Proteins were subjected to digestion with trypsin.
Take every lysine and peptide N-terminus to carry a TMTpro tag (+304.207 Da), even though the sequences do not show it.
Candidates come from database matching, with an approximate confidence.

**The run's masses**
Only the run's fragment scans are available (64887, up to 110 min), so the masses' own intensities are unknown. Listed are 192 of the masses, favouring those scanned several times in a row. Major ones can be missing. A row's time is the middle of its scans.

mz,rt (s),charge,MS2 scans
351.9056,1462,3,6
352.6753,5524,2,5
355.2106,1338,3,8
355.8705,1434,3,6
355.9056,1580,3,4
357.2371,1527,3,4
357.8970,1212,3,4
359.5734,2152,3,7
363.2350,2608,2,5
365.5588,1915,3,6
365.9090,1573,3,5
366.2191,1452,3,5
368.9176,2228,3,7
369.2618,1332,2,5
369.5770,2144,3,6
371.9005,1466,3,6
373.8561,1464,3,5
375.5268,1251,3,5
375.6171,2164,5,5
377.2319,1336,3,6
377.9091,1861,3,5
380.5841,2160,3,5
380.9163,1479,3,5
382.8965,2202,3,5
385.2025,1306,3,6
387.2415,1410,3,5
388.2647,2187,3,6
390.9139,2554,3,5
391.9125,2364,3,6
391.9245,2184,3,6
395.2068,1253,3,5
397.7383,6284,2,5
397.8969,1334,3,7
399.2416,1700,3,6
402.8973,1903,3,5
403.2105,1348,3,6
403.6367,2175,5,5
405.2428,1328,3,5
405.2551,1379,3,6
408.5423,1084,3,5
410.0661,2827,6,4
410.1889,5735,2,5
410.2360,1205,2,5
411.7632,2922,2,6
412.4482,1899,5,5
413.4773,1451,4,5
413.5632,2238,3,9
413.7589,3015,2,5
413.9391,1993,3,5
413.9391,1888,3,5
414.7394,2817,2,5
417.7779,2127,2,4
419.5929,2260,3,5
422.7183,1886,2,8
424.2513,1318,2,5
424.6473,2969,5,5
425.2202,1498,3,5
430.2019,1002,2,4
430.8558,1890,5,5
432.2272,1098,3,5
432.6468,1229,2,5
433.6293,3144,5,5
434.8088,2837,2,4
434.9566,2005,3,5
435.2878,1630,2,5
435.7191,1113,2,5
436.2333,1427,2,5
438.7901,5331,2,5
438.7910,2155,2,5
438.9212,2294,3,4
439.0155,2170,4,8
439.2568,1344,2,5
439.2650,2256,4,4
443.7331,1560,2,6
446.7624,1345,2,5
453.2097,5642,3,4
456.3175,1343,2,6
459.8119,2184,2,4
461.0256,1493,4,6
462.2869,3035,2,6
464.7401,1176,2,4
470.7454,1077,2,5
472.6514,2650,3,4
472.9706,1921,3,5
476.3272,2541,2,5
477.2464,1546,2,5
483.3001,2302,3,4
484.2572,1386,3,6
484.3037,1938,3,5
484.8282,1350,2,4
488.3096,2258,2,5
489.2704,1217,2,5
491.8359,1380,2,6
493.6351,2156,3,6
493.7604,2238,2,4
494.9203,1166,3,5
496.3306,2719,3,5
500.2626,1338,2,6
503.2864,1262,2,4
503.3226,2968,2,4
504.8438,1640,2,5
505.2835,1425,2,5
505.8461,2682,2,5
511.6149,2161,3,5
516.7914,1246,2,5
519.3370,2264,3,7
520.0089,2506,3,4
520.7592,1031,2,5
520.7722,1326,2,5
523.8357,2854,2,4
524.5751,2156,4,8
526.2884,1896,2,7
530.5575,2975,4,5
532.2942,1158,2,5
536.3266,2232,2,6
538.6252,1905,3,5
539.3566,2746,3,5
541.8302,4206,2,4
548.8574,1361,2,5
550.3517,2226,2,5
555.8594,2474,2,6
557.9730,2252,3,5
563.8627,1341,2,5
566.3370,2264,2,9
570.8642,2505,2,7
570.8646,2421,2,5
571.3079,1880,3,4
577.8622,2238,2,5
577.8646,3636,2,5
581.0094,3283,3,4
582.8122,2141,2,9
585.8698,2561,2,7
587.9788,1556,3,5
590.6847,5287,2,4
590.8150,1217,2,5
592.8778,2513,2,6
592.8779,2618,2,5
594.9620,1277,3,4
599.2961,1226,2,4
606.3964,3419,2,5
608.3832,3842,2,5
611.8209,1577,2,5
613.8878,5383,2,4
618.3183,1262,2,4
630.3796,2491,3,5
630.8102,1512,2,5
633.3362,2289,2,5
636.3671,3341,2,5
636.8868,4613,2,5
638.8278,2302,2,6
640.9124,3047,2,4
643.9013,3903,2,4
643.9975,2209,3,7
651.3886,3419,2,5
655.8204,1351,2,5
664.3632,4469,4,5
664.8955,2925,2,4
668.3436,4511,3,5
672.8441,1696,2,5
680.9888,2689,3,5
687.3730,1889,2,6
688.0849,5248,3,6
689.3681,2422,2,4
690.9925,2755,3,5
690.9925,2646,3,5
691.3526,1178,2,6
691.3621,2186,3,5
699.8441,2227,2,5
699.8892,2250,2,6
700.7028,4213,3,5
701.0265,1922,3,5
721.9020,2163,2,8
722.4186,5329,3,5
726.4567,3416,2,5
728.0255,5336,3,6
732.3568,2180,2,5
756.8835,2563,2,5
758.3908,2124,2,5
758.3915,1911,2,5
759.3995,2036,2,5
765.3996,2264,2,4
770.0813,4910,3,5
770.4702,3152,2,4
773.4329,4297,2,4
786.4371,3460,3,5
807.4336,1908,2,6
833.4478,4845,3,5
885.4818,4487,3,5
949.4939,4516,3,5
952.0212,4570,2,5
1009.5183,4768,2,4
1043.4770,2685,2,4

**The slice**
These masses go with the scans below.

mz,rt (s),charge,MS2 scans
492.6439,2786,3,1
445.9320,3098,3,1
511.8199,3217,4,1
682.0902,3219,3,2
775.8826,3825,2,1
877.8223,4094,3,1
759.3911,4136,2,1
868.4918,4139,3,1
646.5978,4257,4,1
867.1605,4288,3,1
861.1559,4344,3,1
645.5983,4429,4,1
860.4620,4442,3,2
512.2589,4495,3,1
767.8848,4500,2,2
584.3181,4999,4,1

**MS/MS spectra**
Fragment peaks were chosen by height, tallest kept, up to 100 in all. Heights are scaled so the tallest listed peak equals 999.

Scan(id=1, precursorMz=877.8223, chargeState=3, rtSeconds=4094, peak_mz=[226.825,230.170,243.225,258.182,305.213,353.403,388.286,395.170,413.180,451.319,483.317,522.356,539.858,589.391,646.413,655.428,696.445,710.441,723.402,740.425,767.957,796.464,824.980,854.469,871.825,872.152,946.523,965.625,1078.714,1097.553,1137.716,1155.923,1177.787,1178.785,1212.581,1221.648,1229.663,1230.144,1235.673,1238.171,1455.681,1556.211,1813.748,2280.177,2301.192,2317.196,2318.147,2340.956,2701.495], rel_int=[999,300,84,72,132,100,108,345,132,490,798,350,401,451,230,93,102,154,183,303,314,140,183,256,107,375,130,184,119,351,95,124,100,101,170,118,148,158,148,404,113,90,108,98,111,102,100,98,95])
Suggested sequence: LKDLVNQDGGENW(+31.99)AK
Probability correct: 90%
Assignments: 451.319 (y1), 522.356 (y2), 740.425 (y3), 854.469 (y4), 1097.553 (y7), 1212.581 (y8), 965.625 (b3), 483.317 (b3²⁺), 1078.714 (b4), 539.858 (b4²⁺), 1177.787 (b5), 589.391 (b5²⁺), 646.413 (b6²⁺), 710.441 (b7²⁺), 767.957 (b8²⁺), 796.464 (b9²⁺), 824.980 (b10²⁺), 946.523 (b12²⁺), 723.402 (y3-NH3), 871.825 (precursor-H2O³⁺), 872.152 (precursor-NH3³⁺), 305.213 (tag ion), 1178.785 (b5+i)

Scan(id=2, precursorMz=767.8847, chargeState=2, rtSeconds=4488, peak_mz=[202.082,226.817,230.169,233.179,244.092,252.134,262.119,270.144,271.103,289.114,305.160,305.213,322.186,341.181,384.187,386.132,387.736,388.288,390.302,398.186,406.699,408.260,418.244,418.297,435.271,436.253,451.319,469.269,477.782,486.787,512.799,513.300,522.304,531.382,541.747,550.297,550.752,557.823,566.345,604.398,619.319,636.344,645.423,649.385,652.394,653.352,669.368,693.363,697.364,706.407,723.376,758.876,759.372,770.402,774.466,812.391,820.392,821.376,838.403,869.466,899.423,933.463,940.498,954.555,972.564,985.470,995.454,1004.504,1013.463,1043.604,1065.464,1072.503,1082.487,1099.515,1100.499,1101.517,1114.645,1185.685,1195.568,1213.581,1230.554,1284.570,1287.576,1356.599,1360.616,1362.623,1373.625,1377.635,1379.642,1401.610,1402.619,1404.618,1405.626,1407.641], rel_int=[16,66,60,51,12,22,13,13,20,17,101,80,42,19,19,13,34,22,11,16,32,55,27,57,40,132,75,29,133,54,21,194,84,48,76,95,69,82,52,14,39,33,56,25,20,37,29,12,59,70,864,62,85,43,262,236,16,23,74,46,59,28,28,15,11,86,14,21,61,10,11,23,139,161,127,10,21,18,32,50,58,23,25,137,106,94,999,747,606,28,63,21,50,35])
Suggested sequence: MNFDSNSLFR
Probability correct: 99%
Assignments: 322.186 (y2), 435.271 (y3), 522.304 (y4), 636.344 (y5), 723.376 (y6), 838.403 (y7), 985.470 (y8), 1099.515 (y9), 436.253 (b1), 550.297 (b2), 697.364 (b3), 812.391 (b4), 899.423 (b5), 1013.463 (b6), 1100.499 (b7), 1213.581 (b8), 305.160 (y2-NH3), 418.244 (y3-NH3), 619.319 (y5-NH3), 820.392 (y7-H2O), 821.376 (y7-NH3), 541.747 (y9-NH3²⁺), 995.454 (b6-H2O), 1082.487 (b7-H2O), 1195.568 (b8-H2O), 408.260 (a1), 669.368 (a3), 1072.503 (a7), 758.876 (precursor-H2O²⁺), 759.372 (precursor-NH3²⁺), 271.103 (int SNS-H2O), 289.114 (int SNS), 305.213 (tag ion)
Likely interfering peptide: IINEPTAAALAYGM(+15.99)DK, charge 3, m/z 768.09; its peaks: 451.319 (y1), 531.382 (b2), 566.345 (y2), 645.423 (b3), 770.402 (y4), 774.466 (b4), 933.463 (y5), 972.564 (b6), 1004.504 (y6), 1043.604 (b7), 1114.645 (b8)

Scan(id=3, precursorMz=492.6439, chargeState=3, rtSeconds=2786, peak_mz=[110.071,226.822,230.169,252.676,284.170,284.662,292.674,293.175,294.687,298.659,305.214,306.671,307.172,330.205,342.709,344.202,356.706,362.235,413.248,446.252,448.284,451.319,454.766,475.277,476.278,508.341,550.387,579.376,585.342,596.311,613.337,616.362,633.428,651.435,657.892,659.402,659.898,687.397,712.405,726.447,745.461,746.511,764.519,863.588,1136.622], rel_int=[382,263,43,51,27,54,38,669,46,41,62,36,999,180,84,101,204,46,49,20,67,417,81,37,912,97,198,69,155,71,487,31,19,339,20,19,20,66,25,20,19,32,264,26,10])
Suggested sequence: GNHVLTVK
Probability correct: 99%
Assignments: 451.319 (y1), 550.387 (y2), 651.435 (y3), 764.519 (y4), 863.588 (y5), 362.235 (b1), 476.278 (b2), 613.337 (b3), 307.172 (b3²⁺), 712.405 (b4), 356.706 (b4²⁺), 413.248 (b5²⁺), 633.428 (y3-H2O), 746.511 (y4-H2O), 596.311 (b3-NH3), 298.659 (b3-NH3²⁺), 454.766 (b6-H2O²⁺), 448.284 (a2), 585.342 (a3), 110.071 (imm H), 305.214 (tag ion)

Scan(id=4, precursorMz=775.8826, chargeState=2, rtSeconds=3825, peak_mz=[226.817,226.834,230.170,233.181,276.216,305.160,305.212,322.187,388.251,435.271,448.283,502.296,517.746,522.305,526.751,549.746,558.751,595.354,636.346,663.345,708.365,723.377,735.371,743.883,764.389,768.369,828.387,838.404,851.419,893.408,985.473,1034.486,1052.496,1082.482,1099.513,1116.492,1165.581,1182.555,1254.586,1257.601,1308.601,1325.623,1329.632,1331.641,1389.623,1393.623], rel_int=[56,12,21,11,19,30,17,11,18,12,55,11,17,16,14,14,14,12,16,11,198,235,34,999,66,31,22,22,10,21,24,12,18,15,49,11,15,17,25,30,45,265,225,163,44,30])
Compared with scan 2, this peptide measures about 16.00 Da heavier. Recurring here: that scan's y2, y3, y4, y5, y6, y7, y8 and y9. Moved by the same mass: scan 2's b4 to 828.387, b7 to 1116.492.
Suggested sequence: M(+15.99)NFDSNSLFR
Probability correct: 99%
Assignments: 322.187 (y2), 435.271 (y3), 522.305 (y4), 636.346 (y5), 723.377 (y6), 838.404 (y7), 985.473 (y8), 1099.513 (y9), 828.387 (b4), 1116.492 (b7), 305.160 (y2-NH3), 1082.482 (y9-NH3), 502.296 (b2-CH4SO), 764.389 (b4-CH4SO), 851.419 (b5-CH4SO), 1052.496 (b7-CH4SO), 1165.581 (b8-CH4SO), 743.883 (precursor-CH4SO²⁺), 305.212 (tag ion)

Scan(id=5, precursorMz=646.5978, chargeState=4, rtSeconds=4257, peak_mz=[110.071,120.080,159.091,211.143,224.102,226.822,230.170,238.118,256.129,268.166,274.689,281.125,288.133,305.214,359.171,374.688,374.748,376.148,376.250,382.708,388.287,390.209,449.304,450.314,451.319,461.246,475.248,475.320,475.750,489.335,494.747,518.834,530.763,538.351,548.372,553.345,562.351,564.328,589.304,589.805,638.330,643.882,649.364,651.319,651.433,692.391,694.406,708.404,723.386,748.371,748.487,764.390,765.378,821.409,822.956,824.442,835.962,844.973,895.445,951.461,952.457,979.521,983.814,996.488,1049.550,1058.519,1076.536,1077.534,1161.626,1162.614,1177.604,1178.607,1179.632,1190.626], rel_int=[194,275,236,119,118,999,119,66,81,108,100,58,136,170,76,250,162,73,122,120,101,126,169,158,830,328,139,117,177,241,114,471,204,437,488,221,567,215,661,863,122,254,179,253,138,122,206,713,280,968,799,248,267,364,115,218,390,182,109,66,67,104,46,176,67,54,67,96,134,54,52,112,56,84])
Suggested sequence: EKGISYETATFPW(+3.99)AASGR
Probability correct: 90%
Assignments: 390.209 (y4), 461.246 (y5), 651.319 (y6), 748.371 (y7), 374.688 (y7²⁺), 895.445 (y8), 996.488 (y9), 518.834 (b4²⁺), 562.351 (b5²⁺), 643.882 (b6²⁺), 708.404 (b7²⁺), 844.973 (b10²⁺), 553.345 (b5-H2O²⁺), 835.962 (b10-H2O²⁺), 359.171 (int PW(+3.99)A), 120.080 (imm F), 159.091 (imm W), 305.214 (tag ion)

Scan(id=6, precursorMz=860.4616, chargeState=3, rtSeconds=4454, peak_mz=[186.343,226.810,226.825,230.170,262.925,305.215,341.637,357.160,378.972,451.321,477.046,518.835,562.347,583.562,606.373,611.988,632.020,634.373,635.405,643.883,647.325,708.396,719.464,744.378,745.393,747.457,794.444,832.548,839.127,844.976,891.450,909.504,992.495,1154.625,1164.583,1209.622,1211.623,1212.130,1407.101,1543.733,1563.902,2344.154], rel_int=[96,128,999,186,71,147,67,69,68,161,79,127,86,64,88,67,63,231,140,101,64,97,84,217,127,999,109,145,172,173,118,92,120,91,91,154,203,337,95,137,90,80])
Relative to scan 5, this peptide measures about 4.00 Da lighter. The peaks in common include that scan's b4²⁺, b5²⁺, b6²⁺, b7²⁺ and b10²⁺. Moved by the same mass: scan 5's y6 to 647.325, y7 to 744.378, y8 to 891.450, y9 to 992.495.
Suggested sequence: EKGISYETATFPWAASGR
Probability correct: 90%
Assignments: 647.325 (y6), 744.378 (y7), 891.450 (y8), 992.495 (y9), 1164.583 (y11), 1543.733 (y14), 518.835 (b4²⁺), 562.347 (b5²⁺), 643.883 (b6²⁺), 708.396 (b7²⁺), 794.444 (b9²⁺), 844.976 (b10²⁺), 909.504 (b11-H2O²⁺), 305.215 (tag ion)

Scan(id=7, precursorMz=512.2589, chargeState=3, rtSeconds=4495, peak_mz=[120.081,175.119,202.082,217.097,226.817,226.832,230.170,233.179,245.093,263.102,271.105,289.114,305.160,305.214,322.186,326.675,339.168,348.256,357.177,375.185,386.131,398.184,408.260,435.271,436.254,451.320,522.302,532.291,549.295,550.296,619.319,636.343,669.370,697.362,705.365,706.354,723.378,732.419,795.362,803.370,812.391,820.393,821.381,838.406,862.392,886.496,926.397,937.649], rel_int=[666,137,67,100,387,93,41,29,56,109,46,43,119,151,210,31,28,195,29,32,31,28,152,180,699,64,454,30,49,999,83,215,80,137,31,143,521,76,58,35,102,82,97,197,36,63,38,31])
The same neutral mass as scan 2, in a different charge state and at about the same time. Shared peaks include scan 2's b3, b4, y2, y3, y4, y5, y6 and y7.
Suggested sequence: MNFDSNSLFR
Probability correct: 99%
Assignments: 175.119 (y1), 322.186 (y2), 435.271 (y3), 522.302 (y4), 636.343 (y5), 723.378 (y6), 838.406 (y7), 436.254 (b1), 550.296 (b2), 697.362 (b3), 812.391 (b4), 305.160 (y2-NH3), 619.319 (y5-NH3), 705.365 (y6-H2O), 706.354 (y6-NH3), 820.393 (y7-H2O), 821.381 (y7-NH3), 532.291 (b2-H2O), 795.362 (b4-NH3), 408.260 (a1), 669.370 (a3), 202.082 (int SN), 263.102 (int FD), 271.105 (int SNS-H2O), 289.114 (int SNS), 120.081 (imm F), 305.214 (tag ion)

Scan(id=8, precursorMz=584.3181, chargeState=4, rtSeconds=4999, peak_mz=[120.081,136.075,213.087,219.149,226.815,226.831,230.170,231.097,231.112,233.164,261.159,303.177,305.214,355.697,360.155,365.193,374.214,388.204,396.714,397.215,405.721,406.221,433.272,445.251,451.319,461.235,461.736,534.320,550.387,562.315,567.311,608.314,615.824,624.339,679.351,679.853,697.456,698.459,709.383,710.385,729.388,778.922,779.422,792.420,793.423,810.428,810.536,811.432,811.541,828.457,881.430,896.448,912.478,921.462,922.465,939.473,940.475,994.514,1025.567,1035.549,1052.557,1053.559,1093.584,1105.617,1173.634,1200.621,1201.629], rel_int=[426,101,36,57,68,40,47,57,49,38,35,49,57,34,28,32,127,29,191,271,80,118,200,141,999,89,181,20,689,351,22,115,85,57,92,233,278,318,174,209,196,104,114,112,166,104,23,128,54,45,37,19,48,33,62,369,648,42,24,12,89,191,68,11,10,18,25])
Suggested sequence: DFNEALVHQVVVAYAAGAR
Probability correct: 99%
Assignments: 303.177 (y3), 374.214 (y4), 445.251 (y5), 608.314 (y6), 679.351 (y7), 567.311 (b2), 881.430 (b5), 994.514 (b6), 1093.584 (b7), 615.824 (b8²⁺), 679.853 (b9²⁺), 729.388 (b10²⁺), 778.922 (b11²⁺), 828.457 (b12²⁺), 365.193 (int VHQ), 120.081 (imm F), 136.075 (imm Y), 305.214 (tag ion), 779.422 (b11²⁺+i)
Likely interfering peptide: QEFTELFVK, charge 3, m/z 583.67; its peaks: 451.319 (y1), 550.387 (y2), 562.315 (b2), 697.456 (y3), 709.383 (b3), 810.428 (b4), 810.536 (y4), 939.473 (b5), 1052.557 (b6)

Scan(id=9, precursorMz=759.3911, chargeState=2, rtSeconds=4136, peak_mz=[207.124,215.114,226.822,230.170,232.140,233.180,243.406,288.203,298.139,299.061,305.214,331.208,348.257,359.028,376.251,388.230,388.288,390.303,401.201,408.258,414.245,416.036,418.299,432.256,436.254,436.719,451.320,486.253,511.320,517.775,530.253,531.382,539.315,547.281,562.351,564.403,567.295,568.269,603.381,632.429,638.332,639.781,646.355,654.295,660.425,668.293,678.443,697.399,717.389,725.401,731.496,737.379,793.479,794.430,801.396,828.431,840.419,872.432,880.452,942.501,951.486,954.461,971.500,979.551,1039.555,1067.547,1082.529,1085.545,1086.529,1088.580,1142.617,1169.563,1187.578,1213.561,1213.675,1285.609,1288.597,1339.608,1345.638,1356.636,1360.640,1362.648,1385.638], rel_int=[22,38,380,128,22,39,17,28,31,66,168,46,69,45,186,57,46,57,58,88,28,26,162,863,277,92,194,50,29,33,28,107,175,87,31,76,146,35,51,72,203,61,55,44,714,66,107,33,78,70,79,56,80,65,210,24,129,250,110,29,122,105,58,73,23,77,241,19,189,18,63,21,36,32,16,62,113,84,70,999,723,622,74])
Suggested sequence: MMAYAVDTVGR
Probability correct: 99%
Assignments: 232.140 (y2), 331.208 (y3), 432.256 (y4), 547.281 (y5), 646.355 (y6), 717.389 (y7), 880.452 (y8), 951.486 (y9), 1082.529 (y10), 436.254 (b1), 567.295 (b2), 638.332 (b3), 801.396 (b4), 872.432 (b5), 971.500 (b6), 1086.529 (b7), 1187.578 (b8), 215.114 (y2-NH3), 414.245 (y4-H2O), 530.253 (y5-NH3), 1169.563 (b8-H2O), 408.258 (a1), 305.214 (tag ion)

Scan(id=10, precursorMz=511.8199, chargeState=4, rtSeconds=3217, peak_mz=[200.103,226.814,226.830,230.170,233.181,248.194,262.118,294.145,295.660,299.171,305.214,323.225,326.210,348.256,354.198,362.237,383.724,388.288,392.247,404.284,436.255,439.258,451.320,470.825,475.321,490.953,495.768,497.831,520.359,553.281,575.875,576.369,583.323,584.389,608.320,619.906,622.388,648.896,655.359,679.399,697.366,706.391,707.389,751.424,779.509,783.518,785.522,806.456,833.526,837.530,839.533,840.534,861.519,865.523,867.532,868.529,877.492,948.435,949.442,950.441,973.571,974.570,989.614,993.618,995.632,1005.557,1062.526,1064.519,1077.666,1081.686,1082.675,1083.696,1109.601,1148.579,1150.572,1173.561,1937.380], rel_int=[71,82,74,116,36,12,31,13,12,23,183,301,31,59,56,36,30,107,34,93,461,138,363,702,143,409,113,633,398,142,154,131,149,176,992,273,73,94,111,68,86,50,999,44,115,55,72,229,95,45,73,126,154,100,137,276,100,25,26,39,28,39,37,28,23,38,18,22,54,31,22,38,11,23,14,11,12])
Suggested sequence: STDVVAQVGKK
Probability correct: 99%
Assignments: 451.320 (y1), 470.825 (y3²⁺), 520.359 (y4²⁺), 584.389 (y5²⁺), 619.906 (y6²⁺), 392.247 (b1), 608.320 (b3), 707.389 (b4), 806.456 (b5), 877.492 (b6), 1005.557 (b7), 575.875 (y5-NH3²⁺), 200.103 (int AQ), 299.171 (int VAQ), 305.214 (tag ion)

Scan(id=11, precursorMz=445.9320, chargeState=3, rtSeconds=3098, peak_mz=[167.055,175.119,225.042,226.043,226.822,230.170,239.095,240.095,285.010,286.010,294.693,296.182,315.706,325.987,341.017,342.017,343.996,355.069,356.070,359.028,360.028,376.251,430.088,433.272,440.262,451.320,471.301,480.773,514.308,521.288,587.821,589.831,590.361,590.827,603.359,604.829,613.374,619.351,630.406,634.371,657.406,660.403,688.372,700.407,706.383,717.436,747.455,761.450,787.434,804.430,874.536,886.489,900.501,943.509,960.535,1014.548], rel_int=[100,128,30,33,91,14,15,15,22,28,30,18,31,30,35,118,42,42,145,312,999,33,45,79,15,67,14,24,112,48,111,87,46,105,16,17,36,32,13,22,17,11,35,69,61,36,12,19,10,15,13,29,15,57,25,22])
Suggested sequence: AGWSVSIRR
Probability correct: 99%
Assignments: 175.119 (y1), 630.406 (y5), 315.706 (y5²⁺), 717.436 (y6), 960.535 (y8), 480.773 (y8²⁺), 376.251 (b1), 433.272 (b2), 619.351 (b3), 706.383 (b4), 514.308 (y4-NH3), 613.374 (y5-NH3), 700.407 (y6-NH3), 886.489 (y7-NH3), 943.509 (y8-NH3), 688.372 (b4-H2O), 787.434 (b5-H2O)

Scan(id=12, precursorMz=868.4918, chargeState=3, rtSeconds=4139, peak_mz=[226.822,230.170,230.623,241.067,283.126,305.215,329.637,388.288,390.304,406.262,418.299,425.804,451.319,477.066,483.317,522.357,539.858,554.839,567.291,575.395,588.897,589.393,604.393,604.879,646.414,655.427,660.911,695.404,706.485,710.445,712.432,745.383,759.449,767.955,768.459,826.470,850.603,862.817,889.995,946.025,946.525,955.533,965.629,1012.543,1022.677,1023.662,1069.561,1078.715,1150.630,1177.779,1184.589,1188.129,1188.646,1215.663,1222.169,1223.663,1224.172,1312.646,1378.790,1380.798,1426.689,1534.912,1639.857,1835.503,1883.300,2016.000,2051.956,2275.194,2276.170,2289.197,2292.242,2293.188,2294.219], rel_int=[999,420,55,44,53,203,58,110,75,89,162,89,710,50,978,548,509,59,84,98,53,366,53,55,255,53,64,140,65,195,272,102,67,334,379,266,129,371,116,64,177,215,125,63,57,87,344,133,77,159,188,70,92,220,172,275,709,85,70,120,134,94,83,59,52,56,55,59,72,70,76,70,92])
Relative to scan 1, this peptide measures about 27.99 Da lighter. The peaks in common include scan 1's b5, b5²⁺, b6²⁺, b7²⁺, b8²⁺, b12²⁺, y1 and y2. Shifted by that mass: that scan's y3 to 712.432, y4 to 826.470, y7 to 1069.561, y8 to 1184.589.
Suggested sequence: LKDLVNQDGGENW(+3.99)AK
Probability correct: 90%
Assignments: 451.319 (y1), 522.357 (y2), 712.432 (y3), 826.470 (y4), 1012.543 (y6), 1069.561 (y7), 1184.589 (y8), 1312.646 (y9), 1426.689 (y10), 418.299 (b1), 850.603 (b2), 425.804 (b2²⁺), 965.629 (b3), 483.317 (b3²⁺), 1078.715 (b4), 539.858 (b4²⁺), 1177.779 (b5), 589.393 (b5²⁺), 646.414 (b6²⁺), 710.445 (b7²⁺), 1534.912 (b8), 767.955 (b8²⁺), 946.525 (b12²⁺), 695.404 (y3-NH3), 759.449 (b8-NH3²⁺), 390.304 (a1), 862.817 (precursor-NH3³⁺), 305.215 (tag ion), 768.459 (b8²⁺+i)

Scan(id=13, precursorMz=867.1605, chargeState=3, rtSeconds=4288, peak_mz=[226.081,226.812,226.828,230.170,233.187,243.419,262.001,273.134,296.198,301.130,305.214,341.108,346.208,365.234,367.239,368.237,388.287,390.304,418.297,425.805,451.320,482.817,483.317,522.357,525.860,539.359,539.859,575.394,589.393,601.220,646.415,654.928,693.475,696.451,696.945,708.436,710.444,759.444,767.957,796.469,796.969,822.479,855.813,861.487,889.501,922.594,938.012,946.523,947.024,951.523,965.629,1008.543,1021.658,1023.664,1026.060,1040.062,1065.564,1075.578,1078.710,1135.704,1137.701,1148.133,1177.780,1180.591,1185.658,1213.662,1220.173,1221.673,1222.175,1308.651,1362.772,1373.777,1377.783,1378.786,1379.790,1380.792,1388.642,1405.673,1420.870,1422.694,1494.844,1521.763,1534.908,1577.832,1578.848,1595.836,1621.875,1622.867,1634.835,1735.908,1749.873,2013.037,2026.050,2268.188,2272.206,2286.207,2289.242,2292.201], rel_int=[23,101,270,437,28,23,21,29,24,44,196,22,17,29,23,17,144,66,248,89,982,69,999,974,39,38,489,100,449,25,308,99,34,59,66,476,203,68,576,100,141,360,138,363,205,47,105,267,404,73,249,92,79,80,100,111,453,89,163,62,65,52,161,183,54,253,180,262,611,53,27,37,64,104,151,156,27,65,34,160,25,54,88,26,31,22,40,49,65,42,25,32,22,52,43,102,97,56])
Compared with scan 12, this peptide measures about 3.99 Da lighter. Recurring here: that scan's b5²⁺, b6²⁺, b7²⁺, b8, b8²⁺, b12²⁺, y1 and y2. Shifted by that mass: scan 12's y3 to 708.436, y4 to 822.479, y6 to 1008.543, y7 to 1065.564, y8 to 1180.591.
Suggested sequence: LKDLVNQDGGENWAK
Probability correct: 99%
Assignments: 451.320 (y1), 522.357 (y2), 708.436 (y3), 822.479 (y4), 951.523 (y5), 1008.543 (y6), 1065.564 (y7), 1180.591 (y8), 1308.651 (y9), 1422.694 (y10), 1521.763 (y11), 1634.835 (y12), 1749.873 (y13), 418.297 (b1), 425.805 (b2²⁺), 965.629 (b3), 483.317 (b3²⁺), 1078.710 (b4), 539.859 (b4²⁺), 1177.780 (b5), 589.393 (b5²⁺), 646.415 (b6²⁺), 710.444 (b7²⁺), 1534.908 (b8), 767.957 (b8²⁺), 796.469 (b9²⁺), 889.501 (b11²⁺), 946.523 (b12²⁺), 346.208 (y3-NH3²⁺), 1405.673 (y10-NH3), 759.444 (b8-NH3²⁺), 938.012 (b12-NH3²⁺), 390.304 (a1), 861.487 (precursor-NH3³⁺), 273.134 (int NW-CO), 301.130 (int NW), 305.214 (tag ion), 796.969 (b9²⁺+i), 947.024 (b12²⁺+i)

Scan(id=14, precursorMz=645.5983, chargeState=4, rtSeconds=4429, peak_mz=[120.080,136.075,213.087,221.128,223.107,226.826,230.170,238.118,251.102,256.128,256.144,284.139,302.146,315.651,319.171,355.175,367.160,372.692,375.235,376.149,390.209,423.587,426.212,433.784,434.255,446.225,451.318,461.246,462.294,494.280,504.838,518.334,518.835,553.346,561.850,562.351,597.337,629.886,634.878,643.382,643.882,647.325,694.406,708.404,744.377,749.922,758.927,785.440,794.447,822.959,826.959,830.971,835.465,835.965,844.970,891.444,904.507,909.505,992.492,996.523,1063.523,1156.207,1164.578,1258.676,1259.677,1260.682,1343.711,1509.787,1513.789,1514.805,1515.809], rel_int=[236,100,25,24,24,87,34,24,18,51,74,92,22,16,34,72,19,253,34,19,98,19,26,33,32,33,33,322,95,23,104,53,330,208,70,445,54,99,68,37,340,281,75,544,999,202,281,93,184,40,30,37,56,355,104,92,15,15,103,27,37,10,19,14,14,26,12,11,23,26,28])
Same neutral mass as scan 6, in a different charge state and at about the same time. Shared peaks include that scan's b7²⁺, b9²⁺, b10²⁺, y6, y7, y8, y9 and y11.
Suggested sequence: EKGISYETATFPWAASGR
Probability correct: 99%
Assignments: 319.171 (y3), 390.209 (y4), 461.246 (y5), 647.325 (y6), 744.377 (y7), 372.692 (y7²⁺), 891.444 (y8), 446.225 (y8²⁺), 992.492 (y9), 1063.523 (y10), 1164.578 (y11), 434.255 (b1), 433.784 (b2²⁺), 462.294 (b3²⁺), 518.835 (b4²⁺), 562.351 (b5²⁺), 643.882 (b6²⁺), 708.404 (b7²⁺), 758.927 (b8²⁺), 794.447 (b9²⁺), 844.970 (b10²⁺), 302.146 (y3-NH3), 315.651 (y6-NH3²⁺), 553.346 (b5-H2O²⁺), 634.878 (b6-H2O²⁺), 749.922 (b8-H2O²⁺), 785.440 (b9-H2O²⁺), 835.965 (b10-H2O²⁺), 909.505 (b11-H2O²⁺), 223.107 (int SY-CO), 251.102 (int SY), 256.144 (int PW-CO), 284.139 (int PW), 355.175 (int PWA), 426.212 (int PWAA), 120.080 (imm F), 136.075 (imm Y)

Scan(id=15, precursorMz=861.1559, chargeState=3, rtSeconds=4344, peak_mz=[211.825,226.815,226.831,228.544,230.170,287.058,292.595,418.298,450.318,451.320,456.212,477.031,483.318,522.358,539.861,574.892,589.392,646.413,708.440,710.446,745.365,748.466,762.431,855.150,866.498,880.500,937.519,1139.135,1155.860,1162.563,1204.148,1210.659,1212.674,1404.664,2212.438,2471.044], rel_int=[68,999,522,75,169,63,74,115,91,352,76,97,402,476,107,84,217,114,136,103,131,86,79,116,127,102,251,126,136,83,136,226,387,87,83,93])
Relative to scan 13, this peptide measures about 18.01 Da lighter. Shared peaks include that scan's b3²⁺, b4²⁺, b5²⁺, b6²⁺, b7²⁺, y1, y2 and y3. Shifted by that mass, divided by the ion's charge: that scan's b11²⁺ to 880.500, b12²⁺ to 937.519.
Suggested sequence: LKDLVNQD(-18.01)GGENWAK
Probability correct: 60%
Lower-ranked matches: LKDLVNQDGGE(-18.01)NWAK (25%)
Too few site-determining ions to place the modification firmly.
Assignments for the leading candidate: 451.320 (y1), 522.358 (y2), 708.440 (y3), 418.298 (b1), 483.318 (b3²⁺), 539.861 (b4²⁺), 589.392 (b5²⁺), 646.413 (b6²⁺), 710.446 (b7²⁺), 880.500 (b11²⁺), 937.519 (b12²⁺), 855.150 (precursor-H2O³⁺)

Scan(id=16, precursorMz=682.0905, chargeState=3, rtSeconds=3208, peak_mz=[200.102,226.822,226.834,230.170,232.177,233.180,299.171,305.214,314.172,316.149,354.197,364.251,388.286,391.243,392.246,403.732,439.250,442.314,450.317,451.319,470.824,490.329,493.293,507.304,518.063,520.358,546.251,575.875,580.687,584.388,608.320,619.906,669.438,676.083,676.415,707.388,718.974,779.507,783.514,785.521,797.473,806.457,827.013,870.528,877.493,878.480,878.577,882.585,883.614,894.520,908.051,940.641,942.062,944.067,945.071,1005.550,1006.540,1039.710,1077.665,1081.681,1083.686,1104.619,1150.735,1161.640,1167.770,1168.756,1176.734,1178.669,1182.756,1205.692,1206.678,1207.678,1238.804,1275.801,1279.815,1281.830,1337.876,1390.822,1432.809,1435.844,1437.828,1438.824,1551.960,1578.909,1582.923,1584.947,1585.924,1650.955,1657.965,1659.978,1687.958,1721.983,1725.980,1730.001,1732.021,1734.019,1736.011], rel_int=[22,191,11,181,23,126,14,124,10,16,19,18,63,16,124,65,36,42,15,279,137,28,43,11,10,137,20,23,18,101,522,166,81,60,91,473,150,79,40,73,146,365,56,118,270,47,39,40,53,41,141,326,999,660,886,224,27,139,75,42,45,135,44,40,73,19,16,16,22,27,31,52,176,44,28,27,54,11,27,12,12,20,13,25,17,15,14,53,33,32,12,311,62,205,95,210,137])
The same neutral mass as scan 10, at another charge and at about the same time. Shared peaks include that scan's b5, b6, b7, y1, y3²⁺, y4²⁺, y5²⁺ and y6²⁺.
Suggested sequence: STDVVAQVGKK
Probability correct: 99%
Assignments: 451.319 (y1), 883.614 (y2), 442.314 (y2²⁺), 940.641 (y3), 470.824 (y3²⁺), 1039.710 (y4), 520.358 (y4²⁺), 1167.770 (y5), 584.388 (y5²⁺), 1238.804 (y6), 619.906 (y6²⁺), 1337.876 (y7), 669.438 (y7²⁺), 718.974 (y8²⁺), 1551.960 (y9), 827.013 (y10²⁺), 392.246 (b1), 493.293 (b2), 608.320 (b3), 707.388 (b4), 806.457 (b5), 877.493 (b6), 1005.550 (b7), 1104.619 (b8), 1161.640 (b9), 797.473 (b10²⁺), 1150.735 (y5-NH3), 575.875 (y5-NH3²⁺), 364.251 (a1), 676.083 (precursor-H2O³⁺), 676.415 (precursor-NH3³⁺), 200.102 (int AQ), 299.171 (int VAQ), 314.172 (int DVV), 316.149 (int TDV), 490.329 (int GK), 305.214 (tag ion)

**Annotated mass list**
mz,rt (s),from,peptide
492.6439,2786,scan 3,GNHVLTVK
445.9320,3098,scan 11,AGWSVSIRR
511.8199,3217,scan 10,STDVVAQVGKK
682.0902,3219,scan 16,STDVVAQVGKK
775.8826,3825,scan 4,M(+15.99)NFDSNSLFR
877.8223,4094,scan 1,LKDLVNQDGGENW(+31.99)AK
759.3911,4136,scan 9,MMAYAVDTVGR
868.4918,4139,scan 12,LKDLVNQDGGENW(+3.99)AK
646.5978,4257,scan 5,EKGISYETATFPW(+3.99)AASGR
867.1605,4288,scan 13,LKDLVNQDGGENWAK
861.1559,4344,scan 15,LKDLVNQD(-18.01)GGENWAK (site uncertain)
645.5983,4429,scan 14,EKGISYETATFPWAASGR
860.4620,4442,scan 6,EKGISYETATFPWAASGR
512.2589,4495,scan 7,MNFDSNSLFR
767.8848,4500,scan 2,MNFDSNSLFR
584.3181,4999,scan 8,DFNEALVHQVVVAYAAGAR